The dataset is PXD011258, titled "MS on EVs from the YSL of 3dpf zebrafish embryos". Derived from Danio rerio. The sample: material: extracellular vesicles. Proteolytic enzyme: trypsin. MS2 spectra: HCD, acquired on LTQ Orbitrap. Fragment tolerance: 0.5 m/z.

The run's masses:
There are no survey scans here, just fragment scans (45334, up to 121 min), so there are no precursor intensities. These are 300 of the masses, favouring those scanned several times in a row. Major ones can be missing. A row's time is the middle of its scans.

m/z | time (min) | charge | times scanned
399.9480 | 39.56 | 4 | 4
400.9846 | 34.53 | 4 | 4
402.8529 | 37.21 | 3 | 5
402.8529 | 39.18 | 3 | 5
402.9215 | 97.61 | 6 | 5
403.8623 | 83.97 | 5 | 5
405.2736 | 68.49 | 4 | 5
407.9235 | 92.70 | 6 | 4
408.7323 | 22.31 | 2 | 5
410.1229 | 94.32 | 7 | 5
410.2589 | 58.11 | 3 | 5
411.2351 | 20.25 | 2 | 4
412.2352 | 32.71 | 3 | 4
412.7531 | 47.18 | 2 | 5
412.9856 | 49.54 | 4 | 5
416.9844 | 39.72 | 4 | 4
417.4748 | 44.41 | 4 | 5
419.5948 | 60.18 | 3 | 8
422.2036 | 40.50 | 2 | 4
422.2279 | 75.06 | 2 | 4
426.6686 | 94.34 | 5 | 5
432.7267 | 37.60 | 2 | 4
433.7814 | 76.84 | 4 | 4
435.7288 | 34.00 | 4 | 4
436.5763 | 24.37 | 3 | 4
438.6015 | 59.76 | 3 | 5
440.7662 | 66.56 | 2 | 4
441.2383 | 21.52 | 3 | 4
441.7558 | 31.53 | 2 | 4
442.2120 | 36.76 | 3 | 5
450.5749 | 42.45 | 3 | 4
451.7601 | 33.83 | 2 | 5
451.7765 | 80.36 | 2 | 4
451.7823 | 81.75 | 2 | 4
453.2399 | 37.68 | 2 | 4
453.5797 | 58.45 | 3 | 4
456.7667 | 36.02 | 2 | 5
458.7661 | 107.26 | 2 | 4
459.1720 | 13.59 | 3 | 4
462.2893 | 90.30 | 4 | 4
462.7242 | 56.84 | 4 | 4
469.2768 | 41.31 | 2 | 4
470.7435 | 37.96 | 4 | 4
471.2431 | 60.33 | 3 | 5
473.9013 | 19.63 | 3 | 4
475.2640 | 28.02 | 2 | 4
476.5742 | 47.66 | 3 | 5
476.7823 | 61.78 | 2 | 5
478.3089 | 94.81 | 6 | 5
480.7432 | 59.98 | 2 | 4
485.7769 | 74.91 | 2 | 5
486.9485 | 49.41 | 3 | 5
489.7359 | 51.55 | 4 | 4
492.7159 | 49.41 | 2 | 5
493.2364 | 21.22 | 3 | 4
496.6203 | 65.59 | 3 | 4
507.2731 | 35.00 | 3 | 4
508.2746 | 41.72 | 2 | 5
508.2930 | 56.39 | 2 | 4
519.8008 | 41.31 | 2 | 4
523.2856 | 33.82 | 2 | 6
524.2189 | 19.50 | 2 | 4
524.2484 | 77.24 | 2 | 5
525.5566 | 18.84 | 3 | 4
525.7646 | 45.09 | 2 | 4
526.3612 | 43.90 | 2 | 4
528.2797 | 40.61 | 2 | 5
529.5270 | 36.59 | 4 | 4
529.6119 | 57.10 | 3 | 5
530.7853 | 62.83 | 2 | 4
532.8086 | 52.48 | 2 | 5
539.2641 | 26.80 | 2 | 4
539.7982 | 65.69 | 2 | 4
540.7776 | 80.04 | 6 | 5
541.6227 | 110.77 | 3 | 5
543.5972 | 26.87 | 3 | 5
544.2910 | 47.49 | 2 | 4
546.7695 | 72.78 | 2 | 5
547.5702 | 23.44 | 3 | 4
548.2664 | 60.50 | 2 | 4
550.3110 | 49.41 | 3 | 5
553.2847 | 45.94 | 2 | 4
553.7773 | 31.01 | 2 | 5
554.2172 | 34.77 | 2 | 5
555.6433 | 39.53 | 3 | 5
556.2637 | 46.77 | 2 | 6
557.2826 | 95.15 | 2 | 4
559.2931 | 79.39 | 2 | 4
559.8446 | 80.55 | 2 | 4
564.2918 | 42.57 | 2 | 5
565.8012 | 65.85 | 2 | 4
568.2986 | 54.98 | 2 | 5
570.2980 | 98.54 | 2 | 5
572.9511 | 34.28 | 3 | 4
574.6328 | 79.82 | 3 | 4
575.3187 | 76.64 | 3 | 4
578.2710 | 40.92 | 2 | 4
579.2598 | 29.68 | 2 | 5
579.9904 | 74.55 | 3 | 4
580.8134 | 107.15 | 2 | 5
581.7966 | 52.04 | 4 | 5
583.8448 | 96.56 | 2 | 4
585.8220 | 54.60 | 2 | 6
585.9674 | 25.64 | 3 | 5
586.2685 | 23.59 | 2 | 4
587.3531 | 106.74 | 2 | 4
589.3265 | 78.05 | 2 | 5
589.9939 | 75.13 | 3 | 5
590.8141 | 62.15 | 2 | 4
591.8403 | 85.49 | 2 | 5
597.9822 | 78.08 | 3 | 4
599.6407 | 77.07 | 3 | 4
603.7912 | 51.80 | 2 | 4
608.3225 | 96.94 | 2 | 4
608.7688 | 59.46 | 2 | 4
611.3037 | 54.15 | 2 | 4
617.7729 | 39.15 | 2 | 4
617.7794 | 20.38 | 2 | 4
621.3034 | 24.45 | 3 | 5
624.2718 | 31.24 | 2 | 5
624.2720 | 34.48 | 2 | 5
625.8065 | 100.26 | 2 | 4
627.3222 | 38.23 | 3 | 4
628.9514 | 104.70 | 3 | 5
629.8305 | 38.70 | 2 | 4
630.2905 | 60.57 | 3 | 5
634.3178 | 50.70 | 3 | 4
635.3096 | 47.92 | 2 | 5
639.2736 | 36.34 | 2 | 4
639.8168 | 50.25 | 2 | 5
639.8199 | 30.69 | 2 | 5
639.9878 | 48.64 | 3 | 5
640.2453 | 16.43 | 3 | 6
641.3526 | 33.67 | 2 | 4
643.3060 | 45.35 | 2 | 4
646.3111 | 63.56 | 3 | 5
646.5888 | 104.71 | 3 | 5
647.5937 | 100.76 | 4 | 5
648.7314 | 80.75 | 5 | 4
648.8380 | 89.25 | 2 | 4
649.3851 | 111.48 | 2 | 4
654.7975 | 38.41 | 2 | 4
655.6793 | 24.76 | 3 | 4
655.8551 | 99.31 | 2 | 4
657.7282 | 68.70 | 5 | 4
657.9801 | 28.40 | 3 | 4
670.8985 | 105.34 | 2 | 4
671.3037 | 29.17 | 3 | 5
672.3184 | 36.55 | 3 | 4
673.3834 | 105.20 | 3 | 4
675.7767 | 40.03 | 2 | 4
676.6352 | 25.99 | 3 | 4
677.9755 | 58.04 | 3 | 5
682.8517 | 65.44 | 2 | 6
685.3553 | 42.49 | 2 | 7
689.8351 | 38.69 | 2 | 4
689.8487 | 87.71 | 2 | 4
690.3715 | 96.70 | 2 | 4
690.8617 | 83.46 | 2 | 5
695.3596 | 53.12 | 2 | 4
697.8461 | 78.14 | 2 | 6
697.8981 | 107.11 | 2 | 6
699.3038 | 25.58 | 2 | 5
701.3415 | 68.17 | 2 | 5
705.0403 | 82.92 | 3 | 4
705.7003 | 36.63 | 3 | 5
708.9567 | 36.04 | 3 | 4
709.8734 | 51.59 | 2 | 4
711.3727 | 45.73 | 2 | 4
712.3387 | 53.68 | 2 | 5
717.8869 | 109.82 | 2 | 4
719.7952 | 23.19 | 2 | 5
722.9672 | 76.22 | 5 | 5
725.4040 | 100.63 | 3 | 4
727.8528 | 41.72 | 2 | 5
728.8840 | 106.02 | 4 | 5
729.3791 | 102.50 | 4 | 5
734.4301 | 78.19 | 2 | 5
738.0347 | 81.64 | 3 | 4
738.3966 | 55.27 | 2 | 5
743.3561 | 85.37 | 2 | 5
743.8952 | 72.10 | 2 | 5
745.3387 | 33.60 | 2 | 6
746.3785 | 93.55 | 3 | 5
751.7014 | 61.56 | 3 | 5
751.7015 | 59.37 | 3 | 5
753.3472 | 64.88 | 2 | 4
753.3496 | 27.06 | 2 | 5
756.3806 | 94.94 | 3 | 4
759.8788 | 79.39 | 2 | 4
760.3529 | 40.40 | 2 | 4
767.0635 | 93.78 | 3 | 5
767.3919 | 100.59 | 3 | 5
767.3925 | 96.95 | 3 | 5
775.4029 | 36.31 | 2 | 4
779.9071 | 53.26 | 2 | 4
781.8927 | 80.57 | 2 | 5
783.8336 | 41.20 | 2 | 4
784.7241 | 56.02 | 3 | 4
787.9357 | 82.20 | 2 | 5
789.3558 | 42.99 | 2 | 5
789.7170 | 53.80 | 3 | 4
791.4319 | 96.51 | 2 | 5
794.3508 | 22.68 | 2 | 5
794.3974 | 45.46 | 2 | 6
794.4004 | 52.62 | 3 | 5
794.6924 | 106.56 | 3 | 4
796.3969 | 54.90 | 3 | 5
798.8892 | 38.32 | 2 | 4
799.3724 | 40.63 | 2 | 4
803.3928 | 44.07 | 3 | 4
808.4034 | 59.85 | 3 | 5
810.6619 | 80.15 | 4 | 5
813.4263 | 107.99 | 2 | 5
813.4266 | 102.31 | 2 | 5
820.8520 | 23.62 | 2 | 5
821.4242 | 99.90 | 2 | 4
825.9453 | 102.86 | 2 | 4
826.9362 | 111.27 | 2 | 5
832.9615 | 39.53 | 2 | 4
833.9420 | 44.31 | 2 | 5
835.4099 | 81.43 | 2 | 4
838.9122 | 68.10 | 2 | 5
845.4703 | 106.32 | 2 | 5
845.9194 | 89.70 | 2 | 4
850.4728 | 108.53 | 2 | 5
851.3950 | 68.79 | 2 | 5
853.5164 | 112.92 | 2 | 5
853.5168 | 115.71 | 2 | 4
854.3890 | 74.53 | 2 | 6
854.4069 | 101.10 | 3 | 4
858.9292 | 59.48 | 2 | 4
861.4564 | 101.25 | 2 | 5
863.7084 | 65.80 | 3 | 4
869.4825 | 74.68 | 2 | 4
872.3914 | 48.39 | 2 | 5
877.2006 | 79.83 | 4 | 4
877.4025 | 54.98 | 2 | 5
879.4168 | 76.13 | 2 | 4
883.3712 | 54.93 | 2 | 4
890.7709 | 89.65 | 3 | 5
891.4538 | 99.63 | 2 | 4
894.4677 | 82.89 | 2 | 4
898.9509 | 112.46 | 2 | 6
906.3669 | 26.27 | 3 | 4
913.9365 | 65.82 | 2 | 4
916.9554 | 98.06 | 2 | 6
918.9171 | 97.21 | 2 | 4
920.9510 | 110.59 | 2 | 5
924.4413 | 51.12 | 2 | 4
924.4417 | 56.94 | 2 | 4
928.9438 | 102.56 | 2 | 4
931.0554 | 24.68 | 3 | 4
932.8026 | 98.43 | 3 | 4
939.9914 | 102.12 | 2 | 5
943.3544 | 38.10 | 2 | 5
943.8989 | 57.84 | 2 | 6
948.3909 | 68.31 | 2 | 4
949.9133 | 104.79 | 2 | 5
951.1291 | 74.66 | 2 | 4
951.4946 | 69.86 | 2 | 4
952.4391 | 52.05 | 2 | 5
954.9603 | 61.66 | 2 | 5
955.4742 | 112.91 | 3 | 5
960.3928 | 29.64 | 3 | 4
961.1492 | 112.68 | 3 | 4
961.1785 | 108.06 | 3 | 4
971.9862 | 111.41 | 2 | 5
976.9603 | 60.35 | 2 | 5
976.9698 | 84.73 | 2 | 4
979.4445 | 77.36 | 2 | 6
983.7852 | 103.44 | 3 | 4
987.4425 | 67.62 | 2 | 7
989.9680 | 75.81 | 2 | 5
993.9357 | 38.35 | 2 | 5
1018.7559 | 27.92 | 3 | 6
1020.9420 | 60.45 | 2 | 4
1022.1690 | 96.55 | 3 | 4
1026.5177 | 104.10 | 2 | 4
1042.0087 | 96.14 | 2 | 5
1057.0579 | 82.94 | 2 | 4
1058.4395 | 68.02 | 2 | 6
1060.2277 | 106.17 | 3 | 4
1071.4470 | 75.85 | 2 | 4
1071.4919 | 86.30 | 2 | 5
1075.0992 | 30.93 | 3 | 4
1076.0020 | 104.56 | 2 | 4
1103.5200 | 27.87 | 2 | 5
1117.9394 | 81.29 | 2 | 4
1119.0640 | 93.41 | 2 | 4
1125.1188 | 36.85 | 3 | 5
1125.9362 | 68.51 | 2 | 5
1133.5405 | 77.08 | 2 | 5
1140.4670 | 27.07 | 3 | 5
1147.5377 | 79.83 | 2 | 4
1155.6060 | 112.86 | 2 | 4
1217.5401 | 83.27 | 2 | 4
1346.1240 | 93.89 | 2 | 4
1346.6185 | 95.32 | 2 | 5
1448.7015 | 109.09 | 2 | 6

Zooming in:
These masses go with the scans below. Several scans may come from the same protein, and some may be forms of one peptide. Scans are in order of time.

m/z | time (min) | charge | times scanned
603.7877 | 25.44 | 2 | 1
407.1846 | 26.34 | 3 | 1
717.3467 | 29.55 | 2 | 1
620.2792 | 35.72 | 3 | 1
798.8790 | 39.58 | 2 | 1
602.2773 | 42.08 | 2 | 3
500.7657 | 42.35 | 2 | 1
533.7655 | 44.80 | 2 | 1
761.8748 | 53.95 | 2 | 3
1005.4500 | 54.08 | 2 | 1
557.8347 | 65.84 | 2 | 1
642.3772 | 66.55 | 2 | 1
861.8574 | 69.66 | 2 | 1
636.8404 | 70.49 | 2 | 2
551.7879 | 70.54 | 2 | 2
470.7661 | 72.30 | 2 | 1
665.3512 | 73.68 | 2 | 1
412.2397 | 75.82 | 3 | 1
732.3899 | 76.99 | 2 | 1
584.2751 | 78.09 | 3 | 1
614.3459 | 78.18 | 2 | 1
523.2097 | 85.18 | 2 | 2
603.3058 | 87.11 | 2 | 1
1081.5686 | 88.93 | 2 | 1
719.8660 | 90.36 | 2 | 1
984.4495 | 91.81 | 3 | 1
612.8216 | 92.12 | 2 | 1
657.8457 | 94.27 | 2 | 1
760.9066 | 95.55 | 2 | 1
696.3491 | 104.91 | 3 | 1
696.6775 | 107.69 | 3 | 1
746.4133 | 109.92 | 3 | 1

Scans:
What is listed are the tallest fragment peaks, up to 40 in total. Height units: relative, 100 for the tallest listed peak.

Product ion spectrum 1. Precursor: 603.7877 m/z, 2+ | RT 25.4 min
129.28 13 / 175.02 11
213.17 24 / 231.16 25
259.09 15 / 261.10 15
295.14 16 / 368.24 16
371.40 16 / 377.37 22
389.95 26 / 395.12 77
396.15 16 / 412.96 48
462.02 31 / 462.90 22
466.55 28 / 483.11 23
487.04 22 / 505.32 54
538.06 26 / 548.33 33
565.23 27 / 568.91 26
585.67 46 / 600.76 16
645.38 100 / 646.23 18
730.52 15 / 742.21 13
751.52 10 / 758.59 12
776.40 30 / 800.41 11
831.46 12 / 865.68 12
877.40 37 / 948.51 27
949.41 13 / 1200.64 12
Likeliest peptide: EEATMPSQSVK
Probability: 99%
Identified fragments: {"y5": 548.33, "y6": 645.38, "y7": 776.40, "y8": 877.40, "y9": 948.51, "b2": 259.09, "a2": 231.16, "y6 isotope": 646.23, "y9 isotope": 949.41}

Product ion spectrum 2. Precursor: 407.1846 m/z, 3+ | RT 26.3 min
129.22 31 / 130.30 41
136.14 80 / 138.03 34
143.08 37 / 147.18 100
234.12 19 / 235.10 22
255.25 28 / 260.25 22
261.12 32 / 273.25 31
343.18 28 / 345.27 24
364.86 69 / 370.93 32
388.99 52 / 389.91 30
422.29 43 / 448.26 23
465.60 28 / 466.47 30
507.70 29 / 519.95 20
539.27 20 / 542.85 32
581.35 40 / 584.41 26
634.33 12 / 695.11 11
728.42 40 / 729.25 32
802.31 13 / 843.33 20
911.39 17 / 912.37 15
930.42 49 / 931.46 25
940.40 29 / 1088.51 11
Likeliest peptide: AAM[Oxidation]SDFDRYK
Probability: 99%
Identified fragments: {"y1": 147.18, "y3": 466.47, "y4": 581.35, "y5": 728.42, "y5^2+": 364.86, "y6": 843.33, "y6^2+": 422.29, "y7": 930.42, "y7^2+": 465.60, "y8^2+": 539.27, "b2": 143.08, "y1-H2O": 129.22, "y3-H2O": 448.26, "imm(Y)": 136.14, "y7 isotope": 931.46}

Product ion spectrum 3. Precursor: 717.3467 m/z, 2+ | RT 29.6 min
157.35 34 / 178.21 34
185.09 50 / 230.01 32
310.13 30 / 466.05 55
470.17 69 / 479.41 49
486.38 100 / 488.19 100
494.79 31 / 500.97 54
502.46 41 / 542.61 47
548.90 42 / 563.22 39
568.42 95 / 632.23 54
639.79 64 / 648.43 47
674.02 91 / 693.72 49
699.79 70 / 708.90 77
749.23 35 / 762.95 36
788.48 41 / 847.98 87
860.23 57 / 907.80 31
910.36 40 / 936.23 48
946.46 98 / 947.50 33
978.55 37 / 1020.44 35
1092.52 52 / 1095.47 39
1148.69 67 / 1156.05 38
Likeliest peptide: SPTSDGTNSTPTLR
Probability: 90%
Identified fragments: {"y4": 486.38, "y7": 788.48, "y9": 946.46, "y11": 1148.69, "y13^2+": 674.02, "b2": 185.09, "b5": 488.19, "b5-H2O": 470.17, "y9 isotope": 947.50}

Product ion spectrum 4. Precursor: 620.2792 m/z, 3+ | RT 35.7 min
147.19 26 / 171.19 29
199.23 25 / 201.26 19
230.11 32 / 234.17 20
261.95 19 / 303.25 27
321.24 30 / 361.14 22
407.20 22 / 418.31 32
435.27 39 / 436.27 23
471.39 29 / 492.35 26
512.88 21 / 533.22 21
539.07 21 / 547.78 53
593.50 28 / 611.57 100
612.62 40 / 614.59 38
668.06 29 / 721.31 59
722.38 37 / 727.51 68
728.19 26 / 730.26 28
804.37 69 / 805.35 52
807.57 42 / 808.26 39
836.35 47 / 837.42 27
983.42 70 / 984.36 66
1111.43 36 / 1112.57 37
Likeliest peptide: SGTC[Carbamidomethyl]TQIQFDSTDDRK
Probability: 99%
Identified fragments: {"y1": 147.19, "y2": 303.25, "y3": 418.31, "y4": 533.22, "y6": 721.31, "y6^2+": 361.14, "y7": 836.35, "y8": 983.42, "y8^2+": 492.35, "y9": 1111.43, "y12^2+": 727.51, "y13^2+": 807.57, "b7-H2O": 730.26, "precursor-H2O^3+": 614.59, "y7 isotope": 837.42}

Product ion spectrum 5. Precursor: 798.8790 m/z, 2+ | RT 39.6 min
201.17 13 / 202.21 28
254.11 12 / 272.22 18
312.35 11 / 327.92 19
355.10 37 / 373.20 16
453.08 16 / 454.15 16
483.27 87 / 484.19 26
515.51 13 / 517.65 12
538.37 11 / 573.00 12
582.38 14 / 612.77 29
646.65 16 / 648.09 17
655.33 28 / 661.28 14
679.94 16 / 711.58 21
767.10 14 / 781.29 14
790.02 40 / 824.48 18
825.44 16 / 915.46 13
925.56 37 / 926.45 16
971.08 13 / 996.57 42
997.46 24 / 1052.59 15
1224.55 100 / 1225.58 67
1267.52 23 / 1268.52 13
Likeliest peptide: NSGNPMATNQVPNPR
Probability: 99%
Identified fragments: {"y2": 272.22, "y4": 483.27, "y5": 582.38, "y7": 824.48, "y8": 925.56, "y9": 996.57, "y11": 1224.55, "y11^2+": 612.77, "b2": 202.21, "b4": 373.20, "y2-H2O": 254.11, "b4-H2O": 355.10, "b5-NH3": 453.08, "b7-NH3": 655.33, "precursor-H2O^2+": 790.02, "y4 isotope": 484.19, "y8 isotope": 926.45, "y11 isotope": 1225.58}

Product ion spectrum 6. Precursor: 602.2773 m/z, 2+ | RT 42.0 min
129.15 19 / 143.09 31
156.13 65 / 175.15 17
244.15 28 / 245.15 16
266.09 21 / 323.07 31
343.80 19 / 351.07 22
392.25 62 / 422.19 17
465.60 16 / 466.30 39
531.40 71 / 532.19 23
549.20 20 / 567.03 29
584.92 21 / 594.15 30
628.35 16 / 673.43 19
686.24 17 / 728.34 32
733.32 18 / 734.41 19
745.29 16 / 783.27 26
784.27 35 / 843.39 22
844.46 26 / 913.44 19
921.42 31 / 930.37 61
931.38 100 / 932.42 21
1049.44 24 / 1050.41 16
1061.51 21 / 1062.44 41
Relative to scan 2, the neutral mass is about 15.99 Da lighter. Shared peaks include scan 2's b2, y3, y5, y6, y6^2+ and y7. Shifted by that mass, divided by the ion's charge: that scan's y8^2+ to 531.40.
Likeliest peptide: AAMSDFDRYK
Probability: 99%
Identified fragments: {"y3": 466.30, "y5": 728.34, "y6": 843.39, "y6^2+": 422.19, "y7": 930.37, "y8": 1061.51, "y8^2+": 531.40, "y9^2+": 567.03, "b2": 143.09, "y1-H2O": 129.15, "y7-NH3": 913.44}

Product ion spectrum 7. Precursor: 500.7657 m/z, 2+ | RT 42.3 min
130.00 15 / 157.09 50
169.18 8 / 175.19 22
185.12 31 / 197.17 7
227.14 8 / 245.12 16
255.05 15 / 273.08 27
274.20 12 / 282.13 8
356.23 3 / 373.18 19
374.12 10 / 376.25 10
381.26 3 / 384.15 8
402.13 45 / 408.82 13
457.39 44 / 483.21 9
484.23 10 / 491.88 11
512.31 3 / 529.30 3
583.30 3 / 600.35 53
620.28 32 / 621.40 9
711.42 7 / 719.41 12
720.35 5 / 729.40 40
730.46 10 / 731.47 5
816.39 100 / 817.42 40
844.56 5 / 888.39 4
Likeliest peptide: SPPVMISGGR
Probability: 99%
Identified fragments: {"y1": 175.19, "y4": 376.25, "y5^2+": 245.12, "y6": 620.28, "y7": 719.41, "y8": 816.39, "y8^2+": 408.82, "y9^2+": 457.39, "b2": 185.12, "b3": 282.13, "b4": 381.26, "b5": 512.31, "a2": 157.09, "precursor-H2O^2+": 491.88, "y6 isotope": 621.40, "y7 isotope": 720.35, "y8 isotope": 817.42}

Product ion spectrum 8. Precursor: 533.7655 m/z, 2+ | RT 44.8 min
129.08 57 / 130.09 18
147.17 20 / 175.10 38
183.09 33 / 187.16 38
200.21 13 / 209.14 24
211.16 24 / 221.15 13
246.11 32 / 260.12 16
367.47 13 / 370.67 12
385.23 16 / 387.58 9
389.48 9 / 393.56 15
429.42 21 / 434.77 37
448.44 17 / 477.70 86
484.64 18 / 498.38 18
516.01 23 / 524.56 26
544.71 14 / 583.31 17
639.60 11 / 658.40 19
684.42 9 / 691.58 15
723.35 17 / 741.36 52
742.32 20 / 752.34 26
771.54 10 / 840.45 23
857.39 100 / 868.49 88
Likeliest peptide: EPVGTC[Carbamidomethyl]YLK
Probability: 99%
Identified fragments: {"y1": 147.17, "y2": 260.12, "y4": 583.31, "y5": 684.42, "y6": 741.36, "y7": 840.45, "y1-H2O": 129.08, "y6-H2O": 723.35, "b2-H2O": 209.14, "y6 isotope": 742.32}

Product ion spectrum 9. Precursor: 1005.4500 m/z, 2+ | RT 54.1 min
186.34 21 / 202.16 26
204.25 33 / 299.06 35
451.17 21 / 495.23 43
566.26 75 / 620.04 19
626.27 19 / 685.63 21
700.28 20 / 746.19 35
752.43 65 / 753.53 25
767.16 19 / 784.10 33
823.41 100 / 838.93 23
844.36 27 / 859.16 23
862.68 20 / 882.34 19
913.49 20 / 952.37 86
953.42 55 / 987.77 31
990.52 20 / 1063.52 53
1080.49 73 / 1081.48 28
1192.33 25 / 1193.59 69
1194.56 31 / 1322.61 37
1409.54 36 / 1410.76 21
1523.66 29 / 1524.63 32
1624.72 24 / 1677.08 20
Likeliest peptide: ALNSTNSELQEAGEAC[Carbamidomethyl]MGK
Probability: 99%
Identified fragments: {"y2": 204.25, "y4": 495.23, "y5": 566.26, "y7": 752.43, "y8": 823.41, "y9": 952.37, "y10": 1080.49, "y11": 1193.59, "y12": 1322.61, "y13": 1409.54, "y14": 1523.66, "y15": 1624.72, "b3": 299.06, "b9-NH3 or y17^2+": 913.49, "y7 isotope": 753.53, "y9 isotope": 953.42, "y10 isotope": 1081.48, "y11 isotope": 1194.56, "y14 isotope": 1524.63}

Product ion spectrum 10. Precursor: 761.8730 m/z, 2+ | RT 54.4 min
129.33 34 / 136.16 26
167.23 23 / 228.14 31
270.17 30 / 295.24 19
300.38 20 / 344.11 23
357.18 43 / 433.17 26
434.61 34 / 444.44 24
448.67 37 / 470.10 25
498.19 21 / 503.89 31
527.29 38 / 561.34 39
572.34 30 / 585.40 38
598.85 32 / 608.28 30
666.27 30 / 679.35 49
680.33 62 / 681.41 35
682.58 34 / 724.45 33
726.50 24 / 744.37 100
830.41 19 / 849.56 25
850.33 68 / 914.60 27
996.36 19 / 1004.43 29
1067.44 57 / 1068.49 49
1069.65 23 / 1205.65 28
Likeliest peptide: not identified

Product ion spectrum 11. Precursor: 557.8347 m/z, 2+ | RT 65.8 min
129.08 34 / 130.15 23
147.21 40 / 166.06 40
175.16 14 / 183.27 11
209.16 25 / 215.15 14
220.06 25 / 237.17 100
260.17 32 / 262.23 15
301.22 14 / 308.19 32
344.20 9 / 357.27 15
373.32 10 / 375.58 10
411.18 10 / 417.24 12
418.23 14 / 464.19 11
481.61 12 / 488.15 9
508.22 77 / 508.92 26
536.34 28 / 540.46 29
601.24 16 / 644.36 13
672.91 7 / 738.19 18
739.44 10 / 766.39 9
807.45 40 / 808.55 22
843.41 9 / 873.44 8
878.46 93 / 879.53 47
Likeliest peptide: VHAYIISALK
Probability: 99%
Identified fragments: {"y1": 147.21, "y2": 260.17, "y4": 418.23, "y6": 644.36, "y7": 807.45, "y8": 878.46, "y9^2+": 508.22, "b2": 237.17, "b3": 308.19, "y1-H2O": 129.08, "b7-H2O": 766.39, "a2": 209.16, "y7 isotope": 808.55, "y8 isotope": 879.53}

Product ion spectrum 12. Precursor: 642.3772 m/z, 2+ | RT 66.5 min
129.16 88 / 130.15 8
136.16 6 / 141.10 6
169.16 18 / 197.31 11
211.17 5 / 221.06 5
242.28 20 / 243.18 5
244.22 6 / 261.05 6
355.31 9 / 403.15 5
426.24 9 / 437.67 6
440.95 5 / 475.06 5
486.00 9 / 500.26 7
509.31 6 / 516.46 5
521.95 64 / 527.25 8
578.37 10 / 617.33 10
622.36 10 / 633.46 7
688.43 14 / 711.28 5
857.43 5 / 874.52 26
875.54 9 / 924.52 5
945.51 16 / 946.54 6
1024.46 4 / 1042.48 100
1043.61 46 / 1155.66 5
Likeliest peptide: KIPAWATIAANK
Probability: 99%
Identified fragments: {"y2": 261.05, "y4": 403.15, "y5": 516.46, "y6": 617.33, "y7": 688.43, "y8": 874.52, "y8^2+": 437.67, "y9": 945.51, "y10": 1042.48, "y10^2+": 521.95, "y11": 1155.66, "b2": 242.28, "y1-H2O": 129.16, "y2-NH3": 244.22, "y8-NH3": 857.43, "y10-H2O": 1024.46, "b5-H2O": 578.37, "a9": 924.52, "precursor-H2O^2+": 633.46, "y8 isotope": 875.54, "y9 isotope": 946.54, "y10 isotope": 1043.61}

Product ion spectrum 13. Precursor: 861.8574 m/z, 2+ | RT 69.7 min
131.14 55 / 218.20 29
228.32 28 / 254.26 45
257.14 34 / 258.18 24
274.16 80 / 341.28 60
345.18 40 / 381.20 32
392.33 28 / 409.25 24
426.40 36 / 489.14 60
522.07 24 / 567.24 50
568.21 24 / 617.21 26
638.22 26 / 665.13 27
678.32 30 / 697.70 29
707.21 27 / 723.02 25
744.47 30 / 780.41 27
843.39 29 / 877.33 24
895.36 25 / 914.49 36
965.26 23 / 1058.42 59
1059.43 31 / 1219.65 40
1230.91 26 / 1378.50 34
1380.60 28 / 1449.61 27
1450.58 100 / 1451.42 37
Likeliest peptide: LC[Carbamidomethyl]AC[Carbamidomethyl]C[Carbamidomethyl]YEQAWYAK
Probability: 99%
Identified fragments: {"y2": 218.20, "y3": 381.20, "y4": 567.24, "y5": 638.22, "y7": 895.36, "y8": 1058.42, "y10": 1378.50, "y11": 1449.61, "b2": 274.16, "b3": 345.18, "b5": 665.13, "y7-H2O": 877.33, "y4 isotope": 568.21, "y8 isotope": 1059.43}

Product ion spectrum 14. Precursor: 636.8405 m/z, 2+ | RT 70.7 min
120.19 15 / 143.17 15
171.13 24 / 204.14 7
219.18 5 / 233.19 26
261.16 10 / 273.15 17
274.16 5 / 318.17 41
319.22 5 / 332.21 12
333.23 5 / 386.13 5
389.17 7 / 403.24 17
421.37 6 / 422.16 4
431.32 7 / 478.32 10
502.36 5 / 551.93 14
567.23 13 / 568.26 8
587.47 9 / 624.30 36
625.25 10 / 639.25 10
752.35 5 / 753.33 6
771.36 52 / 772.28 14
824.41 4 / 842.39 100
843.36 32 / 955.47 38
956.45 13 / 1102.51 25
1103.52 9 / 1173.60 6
Likeliest peptide: VAFIAFGPHEGK
Probability: 99%
Identified fragments: {"y2": 204.14, "y5": 567.23, "y6": 624.30, "y7": 771.36, "y7^2+": 386.13, "y8": 842.39, "y9": 955.47, "y9^2+": 478.32, "y10": 1102.51, "y10^2+": 551.93, "y11": 1173.60, "y11^2+": 587.47, "b2": 171.13, "b3": 318.17, "b4": 431.32, "b5": 502.36, "y7-H2O": 753.33, "y8-H2O": 824.41, "a2": 143.17, "a4": 403.24, "imm(F)": 120.19, "y6 isotope": 625.25, "y7 isotope": 772.28, "y8 isotope": 843.36, "y9 isotope": 956.45, "y10 isotope": 1103.52}

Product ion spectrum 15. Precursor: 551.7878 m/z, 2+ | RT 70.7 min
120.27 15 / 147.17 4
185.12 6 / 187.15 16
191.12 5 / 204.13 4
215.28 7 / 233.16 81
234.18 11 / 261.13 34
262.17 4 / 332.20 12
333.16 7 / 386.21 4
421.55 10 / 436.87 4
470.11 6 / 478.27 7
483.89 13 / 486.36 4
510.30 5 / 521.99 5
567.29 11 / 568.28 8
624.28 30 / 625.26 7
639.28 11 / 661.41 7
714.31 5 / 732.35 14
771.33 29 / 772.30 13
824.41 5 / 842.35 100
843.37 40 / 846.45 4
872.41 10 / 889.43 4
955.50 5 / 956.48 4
Against scan 14, the neutral mass is about 170.11 Da lighter. Shared peaks include scan 14's y2, y5, y6, y7, y8, y9 and y9^2+. Moved by the same mass: that scan's b4 to 261.13 (b2 here), b5 to 332.20 (b3 here).
Likeliest peptide: FIAFGPHEGK
Probability: 99%
Identified fragments: {"y1": 147.17, "y2": 204.13, "y3": 333.16, "y4": 470.11, "y5": 567.29, "y6": 624.28, "y7": 771.33, "y8": 842.35, "y8^2+": 421.55, "y9": 955.50, "y9^2+": 478.27, "b2": 261.13, "b3": 332.20, "b9": 956.48, "y2-NH3": 187.15, "y8-H2O": 824.41, "a2": 233.16, "y6 isotope": 625.26, "y7 isotope": 772.30, "y8 isotope": 843.37}

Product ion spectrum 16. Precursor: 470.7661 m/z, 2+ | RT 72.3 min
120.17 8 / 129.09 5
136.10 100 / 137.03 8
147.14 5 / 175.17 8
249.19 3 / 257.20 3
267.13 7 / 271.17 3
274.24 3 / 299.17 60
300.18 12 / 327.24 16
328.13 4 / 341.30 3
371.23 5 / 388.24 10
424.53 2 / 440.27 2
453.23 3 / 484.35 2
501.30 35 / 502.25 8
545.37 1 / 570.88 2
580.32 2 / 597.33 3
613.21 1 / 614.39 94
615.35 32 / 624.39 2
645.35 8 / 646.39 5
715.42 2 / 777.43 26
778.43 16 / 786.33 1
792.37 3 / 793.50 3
Likeliest peptide: YYLLNVR
Probability: 99%
Identified fragments: {"y1": 175.17, "y2": 274.24, "y3": 388.24, "y4": 501.30, "y5": 614.39, "y6": 777.43, "b2": 327.24, "b3": 440.27, "y2-NH3": 257.20, "y3-NH3": 371.23, "y4-NH3": 484.35, "y5-NH3": 597.33, "a2": 299.17, "y4 isotope": 502.25, "y5 isotope": 615.35, "y6 isotope": 778.43}

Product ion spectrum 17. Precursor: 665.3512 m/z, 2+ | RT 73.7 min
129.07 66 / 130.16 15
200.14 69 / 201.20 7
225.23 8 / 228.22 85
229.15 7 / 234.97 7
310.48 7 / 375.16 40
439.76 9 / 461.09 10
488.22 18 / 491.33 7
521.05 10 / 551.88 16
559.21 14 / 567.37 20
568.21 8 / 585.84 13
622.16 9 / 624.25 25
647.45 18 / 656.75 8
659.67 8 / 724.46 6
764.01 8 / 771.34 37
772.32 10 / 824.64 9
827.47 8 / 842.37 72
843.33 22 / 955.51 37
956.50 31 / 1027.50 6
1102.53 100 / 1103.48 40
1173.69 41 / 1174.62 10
Against scan 14, the neutral mass is about 57.02 Da heavier. Shared peaks include scan 14's y5, y6, y7, y8, y9, y10, y10^2+ and y11. Moved by the same mass: that scan's b2 to 228.22, b3 to 375.16, b4 to 488.22, b5 to 559.21.
Likeliest peptide: [Carbamidomethyl]-VAFIAFGPHEGK
Probability: 80%
Competing matches: none of these, probability 20%
Identified fragments: {"y5": 567.37, "y6": 624.25, "y7": 771.34, "y8": 842.37, "y9": 955.51, "y10": 1102.53, "y10^2+": 551.88, "y11": 1173.69, "b2": 228.22, "b3": 375.16, "b4": 488.22, "b5": 559.21, "a1": 129.07, "a2": 200.14, "y5 isotope": 568.21, "y7 isotope": 772.32, "y8 isotope": 843.33, "y10 isotope": 1103.48, "y11 isotope": 1174.62}

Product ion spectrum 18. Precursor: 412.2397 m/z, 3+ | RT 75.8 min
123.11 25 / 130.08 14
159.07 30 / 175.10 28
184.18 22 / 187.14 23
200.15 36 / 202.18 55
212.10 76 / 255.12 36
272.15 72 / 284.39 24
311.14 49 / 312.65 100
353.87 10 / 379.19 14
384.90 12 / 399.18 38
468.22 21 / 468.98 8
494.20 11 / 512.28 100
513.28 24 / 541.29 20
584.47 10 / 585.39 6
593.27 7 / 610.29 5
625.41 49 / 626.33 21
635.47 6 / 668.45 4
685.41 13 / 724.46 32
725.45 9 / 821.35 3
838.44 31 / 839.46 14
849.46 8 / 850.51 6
Likeliest peptide: WIPNVIISHR
Probability: 99%
Identified fragments: {"y1": 175.10, "y3": 399.18, "y3^2+": 200.15, "y4": 512.28, "y5": 625.41, "y6": 724.46, "y7": 838.44, "y8^2+": 468.22, "b5": 610.29, "b3-H2O": 379.19, "b5-NH3": 593.27, "a2": 272.15, "b4-NH3 or y4-H2O": 494.20, "imm(W)": 159.07, "y4 isotope": 513.28, "y5 isotope": 626.33, "y6 isotope": 725.45, "y7 isotope": 839.46}

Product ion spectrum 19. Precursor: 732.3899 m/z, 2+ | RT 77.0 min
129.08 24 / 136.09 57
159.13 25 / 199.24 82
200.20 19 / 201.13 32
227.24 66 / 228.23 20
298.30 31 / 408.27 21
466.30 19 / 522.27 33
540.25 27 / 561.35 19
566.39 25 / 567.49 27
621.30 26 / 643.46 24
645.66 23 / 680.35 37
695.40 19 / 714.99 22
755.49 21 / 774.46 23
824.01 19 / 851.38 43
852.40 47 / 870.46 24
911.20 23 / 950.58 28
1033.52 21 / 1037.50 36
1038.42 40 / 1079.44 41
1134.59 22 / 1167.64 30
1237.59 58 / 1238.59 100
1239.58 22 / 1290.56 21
Likeliest peptide: LLAESVTEVGGFNK
Probability: 99%
Identified fragments: {"y3": 408.27, "y5": 522.27, "y6": 621.30, "y8": 851.38, "y9": 950.58, "y10": 1037.50, "y12": 1237.59, "b2": 227.24, "b3": 298.30, "y1-H2O": 129.08, "a2": 199.24}

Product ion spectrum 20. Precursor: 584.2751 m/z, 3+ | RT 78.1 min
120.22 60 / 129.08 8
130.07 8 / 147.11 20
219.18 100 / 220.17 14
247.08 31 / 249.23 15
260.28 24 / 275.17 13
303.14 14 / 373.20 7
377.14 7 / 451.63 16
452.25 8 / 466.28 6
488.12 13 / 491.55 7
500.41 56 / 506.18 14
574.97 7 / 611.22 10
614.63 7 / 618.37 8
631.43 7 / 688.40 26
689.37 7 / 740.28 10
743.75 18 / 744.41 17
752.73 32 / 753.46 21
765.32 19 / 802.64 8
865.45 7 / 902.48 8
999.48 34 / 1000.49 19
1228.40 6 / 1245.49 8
Likeliest peptide: FVEFNDPHFNDELK
Probability: 99%
Identified fragments: {"y1": 147.11, "y2": 260.28, "y5": 618.37, "y6": 765.32, "y7": 902.48, "y7^2+": 451.63, "y8": 999.48, "y8^2+": 500.41, "y10": 1228.40, "y10^2+": 614.63, "y11^2+": 688.40, "y12^2+": 752.73, "y13^2+": 802.64, "b2": 247.08, "y1-H2O": 129.08, "y12-H2O^2+": 743.75, "a2": 219.18, "imm(F)": 120.22, "y8 isotope": 1000.49}

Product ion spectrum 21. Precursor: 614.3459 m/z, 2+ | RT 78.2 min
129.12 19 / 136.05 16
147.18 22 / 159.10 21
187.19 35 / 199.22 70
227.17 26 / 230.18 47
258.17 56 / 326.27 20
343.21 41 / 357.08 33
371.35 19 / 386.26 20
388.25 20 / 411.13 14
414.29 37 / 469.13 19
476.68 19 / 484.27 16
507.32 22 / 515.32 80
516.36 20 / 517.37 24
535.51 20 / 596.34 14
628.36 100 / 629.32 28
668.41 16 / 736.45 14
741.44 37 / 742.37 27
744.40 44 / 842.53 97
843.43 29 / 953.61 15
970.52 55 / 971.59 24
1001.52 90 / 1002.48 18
Likeliest peptide: AWQTLITAPAR
Probability: 99%
Identified fragments: {"y3": 343.21, "y4": 414.29, "y5": 515.32, "y6": 628.36, "y7": 741.44, "y7^2+": 371.35, "y8": 842.53, "y9": 970.52, "b2": 258.17, "b3": 386.26, "y3-NH3": 326.27, "y9-NH3": 953.61, "b4-H2O": 469.13, "a2": 230.18, "imm(W)": 159.10, "y5 isotope": 516.36, "y6 isotope": 629.32, "y8 isotope": 843.43, "y9 isotope": 971.59}

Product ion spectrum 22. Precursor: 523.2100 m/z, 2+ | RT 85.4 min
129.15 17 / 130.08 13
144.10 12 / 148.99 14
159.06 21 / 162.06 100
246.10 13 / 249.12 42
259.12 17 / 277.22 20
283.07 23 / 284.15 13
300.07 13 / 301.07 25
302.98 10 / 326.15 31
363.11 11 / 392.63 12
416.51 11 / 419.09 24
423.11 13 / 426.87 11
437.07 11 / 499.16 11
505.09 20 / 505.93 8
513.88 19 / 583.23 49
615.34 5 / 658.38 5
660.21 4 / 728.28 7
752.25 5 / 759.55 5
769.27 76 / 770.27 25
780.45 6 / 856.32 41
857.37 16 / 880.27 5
Likeliest peptide: none found

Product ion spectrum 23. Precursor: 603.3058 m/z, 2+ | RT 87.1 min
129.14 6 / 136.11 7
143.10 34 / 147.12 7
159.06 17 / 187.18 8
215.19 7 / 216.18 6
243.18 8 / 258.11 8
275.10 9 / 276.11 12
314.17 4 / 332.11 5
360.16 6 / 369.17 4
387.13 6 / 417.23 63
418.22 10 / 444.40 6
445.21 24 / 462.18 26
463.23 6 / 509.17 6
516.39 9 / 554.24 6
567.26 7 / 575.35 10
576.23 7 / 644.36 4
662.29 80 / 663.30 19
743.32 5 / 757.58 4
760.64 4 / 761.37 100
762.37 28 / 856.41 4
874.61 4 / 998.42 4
Likeliest peptide: [Gln->pyro-Glu]-QYGIVSIGEEK
Probability: 99%
Identified fragments: {"y1": 147.12, "y2": 276.11, "y4": 462.18, "y5": 575.35, "y6": 662.29, "y7": 761.37, "y8": 874.61, "b2": 275.10, "b3": 332.11, "b4": 445.21, "y1-H2O": 129.14, "y3-H2O": 387.13, "y6-H2O": 644.36, "y7-H2O": 743.32, "y8-H2O": 856.41, "b3-H2O": 314.17, "a4": 417.23, "imm(Y)": 136.11, "y4 isotope": 463.23, "y6 isotope": 663.30, "y7 isotope": 762.37}

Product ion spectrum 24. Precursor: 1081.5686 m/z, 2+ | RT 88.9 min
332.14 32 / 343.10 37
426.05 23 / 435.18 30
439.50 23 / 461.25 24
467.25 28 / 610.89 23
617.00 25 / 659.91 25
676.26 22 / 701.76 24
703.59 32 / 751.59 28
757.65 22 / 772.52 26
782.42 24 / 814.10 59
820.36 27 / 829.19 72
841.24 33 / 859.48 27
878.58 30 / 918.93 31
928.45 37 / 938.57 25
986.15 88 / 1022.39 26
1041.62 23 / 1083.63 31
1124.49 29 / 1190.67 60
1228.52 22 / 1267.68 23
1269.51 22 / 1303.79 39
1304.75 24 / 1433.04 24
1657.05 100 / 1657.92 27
Likeliest peptide: AAAEYPGAQLYVGGNAALIGQK
Probability: 90%
Identified fragments: {"y3": 332.14, "y8": 814.10, "y10": 928.45, "y12": 1190.67, "y13": 1303.79, "y17": 1657.05, "y17^2+": 829.19, "b4": 343.10, "b9": 859.48, "b9-H2O": 841.24, "y13 isotope": 1304.75, "y17 isotope": 1657.92}

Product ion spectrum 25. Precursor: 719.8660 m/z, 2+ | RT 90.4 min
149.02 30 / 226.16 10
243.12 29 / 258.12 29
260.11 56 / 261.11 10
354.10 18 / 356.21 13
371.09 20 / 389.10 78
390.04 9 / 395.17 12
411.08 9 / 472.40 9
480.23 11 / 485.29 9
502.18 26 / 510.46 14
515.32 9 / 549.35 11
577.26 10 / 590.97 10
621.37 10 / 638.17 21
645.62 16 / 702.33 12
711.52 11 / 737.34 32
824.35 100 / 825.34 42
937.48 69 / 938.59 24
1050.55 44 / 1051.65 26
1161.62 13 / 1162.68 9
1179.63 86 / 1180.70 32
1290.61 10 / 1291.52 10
Likeliest peptide: MQELLSVQDFTK
Probability: 99%
Identified fragments: {"y3": 395.17, "y5": 638.17, "y6": 737.34, "y7": 824.35, "y8": 937.48, "y9": 1050.55, "y10": 1179.63, "b2": 260.11, "b3": 389.10, "b4": 502.18, "b6": 702.33, "y10-H2O": 1161.62, "y11-NH3": 1290.61, "b2-NH3": 243.12, "b3-H2O": 371.09, "b4-NH3": 485.29, "b3 isotope": 390.04, "y7 isotope": 825.34, "y8 isotope": 938.59, "y9 isotope": 1051.65, "y10-H2O isotope": 1162.68, "y10 isotope": 1180.70, "y11-NH3 isotope": 1291.52}

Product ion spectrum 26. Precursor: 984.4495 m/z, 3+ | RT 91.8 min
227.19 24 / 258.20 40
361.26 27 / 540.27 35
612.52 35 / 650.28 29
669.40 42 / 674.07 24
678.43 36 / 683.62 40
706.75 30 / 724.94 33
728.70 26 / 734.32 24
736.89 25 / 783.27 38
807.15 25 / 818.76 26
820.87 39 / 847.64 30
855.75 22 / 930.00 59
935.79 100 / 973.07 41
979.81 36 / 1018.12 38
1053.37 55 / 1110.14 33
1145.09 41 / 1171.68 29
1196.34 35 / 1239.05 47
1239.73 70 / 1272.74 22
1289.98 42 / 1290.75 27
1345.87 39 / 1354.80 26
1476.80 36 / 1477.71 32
Likeliest peptide: FPETSTAIAYEQHGFFEQAQETYEK
Probability: 90%
Identified fragments: {"y4": 540.27, "y5": 669.40, "y10": 1272.74, "y12": 1476.80, "y17^2+": 1053.37, "y19^2+": 1145.09, "y21^2+": 1239.05, "y22^2+": 1289.98, "b7": 734.32, "b8": 847.64, "b2-H2O": 227.19, "y24^3+ or y15^2+": 935.79, "y12 isotope": 1477.71}

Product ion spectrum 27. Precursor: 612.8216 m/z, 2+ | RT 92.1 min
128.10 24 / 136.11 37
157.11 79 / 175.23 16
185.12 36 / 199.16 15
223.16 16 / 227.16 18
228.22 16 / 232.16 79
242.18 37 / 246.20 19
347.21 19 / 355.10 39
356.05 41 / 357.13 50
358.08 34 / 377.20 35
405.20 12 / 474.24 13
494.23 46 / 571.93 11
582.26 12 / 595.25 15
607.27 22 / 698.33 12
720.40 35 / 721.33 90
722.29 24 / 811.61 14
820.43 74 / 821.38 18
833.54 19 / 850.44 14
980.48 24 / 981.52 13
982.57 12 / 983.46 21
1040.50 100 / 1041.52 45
Likeliest peptide: ALGYVNIFN[Deamidated]GR
Probability: 99%
Identified fragments: {"y1": 175.23, "y2": 232.16, "y3": 347.21, "y4": 494.23, "y5": 607.27, "y6": 721.33, "y7": 820.43, "y8": 983.46, "y9": 1040.50, "b2": 185.12, "b3": 242.18, "b4": 405.20, "a4": 377.20, "a8": 850.44, "a2 or y1-H2O": 157.11, "imm(Y)": 136.11, "y6 isotope": 722.29, "y7 isotope": 821.38, "y9 isotope": 1041.52}

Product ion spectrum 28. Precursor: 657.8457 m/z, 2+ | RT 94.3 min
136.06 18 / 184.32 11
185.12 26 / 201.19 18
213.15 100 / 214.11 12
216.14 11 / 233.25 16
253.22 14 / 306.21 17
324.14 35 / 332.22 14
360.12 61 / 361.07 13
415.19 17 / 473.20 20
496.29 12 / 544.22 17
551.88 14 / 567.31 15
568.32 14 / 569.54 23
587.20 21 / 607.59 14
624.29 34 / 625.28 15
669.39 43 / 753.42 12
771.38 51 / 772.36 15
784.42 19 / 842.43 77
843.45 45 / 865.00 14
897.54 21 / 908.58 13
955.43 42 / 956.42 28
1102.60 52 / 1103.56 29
Relative to scan 14, this peptide measures about 42.01 Da heavier. The peaks in common include that scan's y5, y6, y7, y8, y9, y10, y10^2+ and y11^2+. Moved by the same mass: scan 14's b2 to 213.15, b3 to 360.12, b4 to 473.20, b5 to 544.22.
Likeliest peptide: [Acetyl]-VAFIAFGPHEGK
Probability: 85%
Competing matches: none of these, probability 15%
Identified fragments: {"y5": 567.31, "y6": 624.29, "y7": 771.38, "y8": 842.43, "y9": 955.43, "y10": 1102.60, "y10^2+": 551.88, "y11^2+": 587.20, "b2": 213.15, "b3": 360.12, "b4": 473.20, "b5": 544.22, "y7-H2O": 753.42, "a2": 185.12, "a3": 332.22, "b3 isotope": 361.07, "y6 isotope": 625.28, "y7 isotope": 772.36, "y8 isotope": 843.45, "y9 isotope": 956.42, "y10 isotope": 1103.56}

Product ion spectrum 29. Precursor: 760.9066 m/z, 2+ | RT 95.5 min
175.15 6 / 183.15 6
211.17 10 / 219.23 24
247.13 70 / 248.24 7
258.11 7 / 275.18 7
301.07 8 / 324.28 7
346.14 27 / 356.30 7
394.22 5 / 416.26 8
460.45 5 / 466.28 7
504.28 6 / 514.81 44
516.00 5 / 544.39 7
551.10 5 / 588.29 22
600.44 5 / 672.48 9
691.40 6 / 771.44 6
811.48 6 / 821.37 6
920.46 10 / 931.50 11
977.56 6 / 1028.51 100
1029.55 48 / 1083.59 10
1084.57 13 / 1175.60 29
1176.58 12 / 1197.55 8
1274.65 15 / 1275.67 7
Likeliest peptide: VFVFPC[Carbamidomethyl]VQQIQR
Probability: 99%
Identified fragments: {"y1": 175.15, "y3": 416.26, "y4": 544.39, "y5": 672.48, "y6": 771.44, "y7": 931.50, "y7^2+": 466.28, "y8": 1028.51, "y8^2+": 514.81, "y9": 1175.60, "y9^2+": 588.29, "y10": 1274.65, "b2": 247.13, "b3": 346.14, "b8": 977.56, "a2": 219.23, "a7": 821.37, "y8 isotope": 1029.55, "y9 isotope": 1176.58, "y10 isotope": 1275.67}

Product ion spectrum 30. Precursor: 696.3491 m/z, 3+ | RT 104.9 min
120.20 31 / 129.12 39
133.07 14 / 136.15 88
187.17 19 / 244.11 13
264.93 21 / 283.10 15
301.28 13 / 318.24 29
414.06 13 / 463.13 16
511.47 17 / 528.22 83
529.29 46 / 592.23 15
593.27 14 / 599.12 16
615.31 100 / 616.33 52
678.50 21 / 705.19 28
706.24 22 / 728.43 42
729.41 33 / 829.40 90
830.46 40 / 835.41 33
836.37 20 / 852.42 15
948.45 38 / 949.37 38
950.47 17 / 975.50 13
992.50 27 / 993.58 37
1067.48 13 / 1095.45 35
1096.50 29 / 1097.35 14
Likeliest peptide: DKPSYDEIFYTLSPINGK
Probability: 99%
Identified fragments: {"y3": 318.24, "y5": 528.22, "y5^2+": 264.93, "y6": 615.31, "y7": 728.43, "y8": 829.40, "y9": 992.50, "b2": 244.11, "b7": 835.41, "b8": 948.45, "b9": 1095.45, "y1-H2O": 129.12, "y2-NH3": 187.17, "y9-NH3": 975.50, "imm(F)": 120.20, "imm(Y)": 136.15, "y6 isotope": 616.33, "b7 isotope": 836.37, "b9 isotope": 1096.50}

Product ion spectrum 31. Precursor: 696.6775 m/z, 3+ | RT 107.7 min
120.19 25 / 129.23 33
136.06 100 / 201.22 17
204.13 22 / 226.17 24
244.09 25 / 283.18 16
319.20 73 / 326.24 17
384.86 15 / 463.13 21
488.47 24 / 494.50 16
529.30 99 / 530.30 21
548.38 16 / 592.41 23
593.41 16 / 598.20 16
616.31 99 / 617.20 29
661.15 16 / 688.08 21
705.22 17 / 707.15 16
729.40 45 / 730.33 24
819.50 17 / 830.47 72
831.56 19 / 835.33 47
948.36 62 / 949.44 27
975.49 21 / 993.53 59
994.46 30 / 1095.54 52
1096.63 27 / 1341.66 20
Against scan 30, this peptide measures about 0.99 Da heavier. Recurring here: scan 30's b2, b7, b8 and b9.
Likeliest peptide: DKPSYDEIFYTLSPIN[Deamidated]GK
Probability: 98%
Identified fragments: {"y2": 204.13, "y3": 319.20, "y5": 529.30, "y6": 616.31, "y7": 729.40, "y8": 830.47, "y9": 993.53, "b2": 244.09, "b7": 835.33, "b8": 948.36, "b9": 1095.54, "b9^2+": 548.38, "y9-H2O": 975.49, "y9-H2O^2+": 488.47, "b2-H2O": 226.17, "b11-H2O": 1341.66, "imm(F)": 120.19, "imm(Y)": 136.06, "y5 isotope": 530.30, "y6 isotope": 617.20, "y7 isotope": 730.33, "y8 isotope": 831.56, "b8 isotope": 949.44, "y9 isotope": 994.46, "b9 isotope": 1096.63}

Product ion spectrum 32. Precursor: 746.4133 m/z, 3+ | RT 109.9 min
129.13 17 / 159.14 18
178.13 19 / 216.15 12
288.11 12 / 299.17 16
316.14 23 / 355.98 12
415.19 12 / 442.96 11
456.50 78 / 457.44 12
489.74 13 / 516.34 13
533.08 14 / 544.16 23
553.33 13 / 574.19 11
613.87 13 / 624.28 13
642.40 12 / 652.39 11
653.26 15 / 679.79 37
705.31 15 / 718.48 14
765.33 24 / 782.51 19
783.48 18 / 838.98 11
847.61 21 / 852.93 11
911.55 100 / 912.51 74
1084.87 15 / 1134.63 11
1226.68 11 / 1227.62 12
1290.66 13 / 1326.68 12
Likeliest peptide: WEVEPLKENTVPGDLGLVLK at M+1
Probability: 90%
Identified fragments: {"y6": 642.40, "y9": 911.55, "y9^2+": 456.50, "b2": 316.14, "b3": 415.19, "b4": 544.16, "b10": 1226.68, "y1-H2O": 129.13, "a2": 288.11, "a4": 516.34, "imm(W)": 159.14, "y9 isotope": 912.51}

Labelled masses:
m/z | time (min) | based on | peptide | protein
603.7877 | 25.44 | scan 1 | EEATMPSQSVK | ehd1a
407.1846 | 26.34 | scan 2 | AAM[Oxidation]SDFDRYK | rpl14
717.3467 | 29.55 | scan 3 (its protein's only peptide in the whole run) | SPTSDGTNSTPTLR | ank2a (rests on one peptide)
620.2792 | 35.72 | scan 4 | SGTC[Carbamidomethyl]TQIQFDSTDDRK | itgav
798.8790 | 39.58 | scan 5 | NSGNPMATNQVPNPR | trrap
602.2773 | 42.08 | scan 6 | AAMSDFDRYK | rpl14
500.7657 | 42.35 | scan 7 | SPPVMISGGR | flot1a
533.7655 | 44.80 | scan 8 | EPVGTC[Carbamidomethyl]YLK | itgav
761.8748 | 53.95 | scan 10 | unlabelled | -
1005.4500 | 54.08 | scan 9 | ALNSTNSELQEAGEAC[Carbamidomethyl]MGK | trrap
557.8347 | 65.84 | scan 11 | VHAYIISALK | ehd1a
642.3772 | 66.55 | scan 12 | KIPAWATIAANK | hp1bp3
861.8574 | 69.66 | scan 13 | LC[Carbamidomethyl]AC[Carbamidomethyl]C[Carbamidomethyl]YEQAWYAK | trrap
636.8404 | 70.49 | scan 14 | VAFIAFGPHEGK | rpl14
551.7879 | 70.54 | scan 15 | FIAFGPHEGK | rpl14
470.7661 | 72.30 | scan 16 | YYLLNVR | wls
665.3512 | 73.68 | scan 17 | [Carbamidomethyl]-VAFIAFGPHEGK (uncertain) | rpl14, if the peptide is right
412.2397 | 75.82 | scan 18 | WIPNVIISHR | trrap
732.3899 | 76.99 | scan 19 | LLAESVTEVGGFNK | dync1h1
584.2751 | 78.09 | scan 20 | FVEFNDPHFNDELK | trrap
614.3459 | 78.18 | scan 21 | AWQTLITAPAR | adpgk
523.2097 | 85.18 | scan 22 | unlabelled | -
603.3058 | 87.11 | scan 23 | [Gln->pyro-Glu]-QYGIVSIGEEK | gpm6ab
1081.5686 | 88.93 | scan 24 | AAAEYPGAQLYVGGNAALIGQK | adpgk
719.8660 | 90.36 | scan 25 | MQELLSVQDFTK | ehd1a
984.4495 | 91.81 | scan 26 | FPETSTAIAYEQHGFFEQAQETYEK | trrap
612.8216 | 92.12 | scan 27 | ALGYVNIFN[Deamidated]GR | itgav
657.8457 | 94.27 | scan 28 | [Acetyl]-VAFIAFGPHEGK | rpl14
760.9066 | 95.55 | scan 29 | VFVFPC[Carbamidomethyl]VQQIQR | flot1a
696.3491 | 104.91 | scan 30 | DKPSYDEIFYTLSPINGK | ehd1a
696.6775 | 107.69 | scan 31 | DKPSYDEIFYTLSPIN[Deamidated]GK | ehd1a
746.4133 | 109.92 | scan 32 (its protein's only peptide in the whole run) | WEVEPLKENTVPGDLGLVLK at M+1 | clgn (rests on one peptide)

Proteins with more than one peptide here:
- Scans 1, 11, 25, 30 and 31: 4 peptides of EH domain-containing protein 1a isoform X1 (ehd1a, A0AC58H618). These scans cover residues 304-313, 357-368, 398-408 and 442-459 of its 533 residues.
- Scans 2, 6, 14, 15 and 28: 3 peptides of Large ribosomal subunit protein eL14 (rpl14, Q6DRN7). These scans cover residues 12-23 and 102-111 of its 139 residues. Scan 17 may belong here too.
- Scans 4, 8 and 27: 3 peptides of Integrin alpha V (itgav, Q3LTM3). These scans cover residues 90-105, 149-157 and 274-284 of its 1045 residues.
- Scans 5, 9, 13, 18, 20 and 26: 6 peptides of Transformation/transcription domain-associated protein (trrap, A0A0R4ITC5). These scans cover residues 986-995, 1134-1146, 1382-1400, 1734-1747, 2355-2369 and 2750-2774 of its 3841 residues.
- Scans 7 and 29: 2 peptides of Flotillin (flot1a, Q7ZZ76). These scans cover residues 19-40 of its 438 residues.
- Scans 21 and 24: 2 peptides of ADP-dependent glucokinase isoform X1 (adpgk, A0AC58IVE4). These scans cover residues 60-70 and 145-166 of its 498 residues.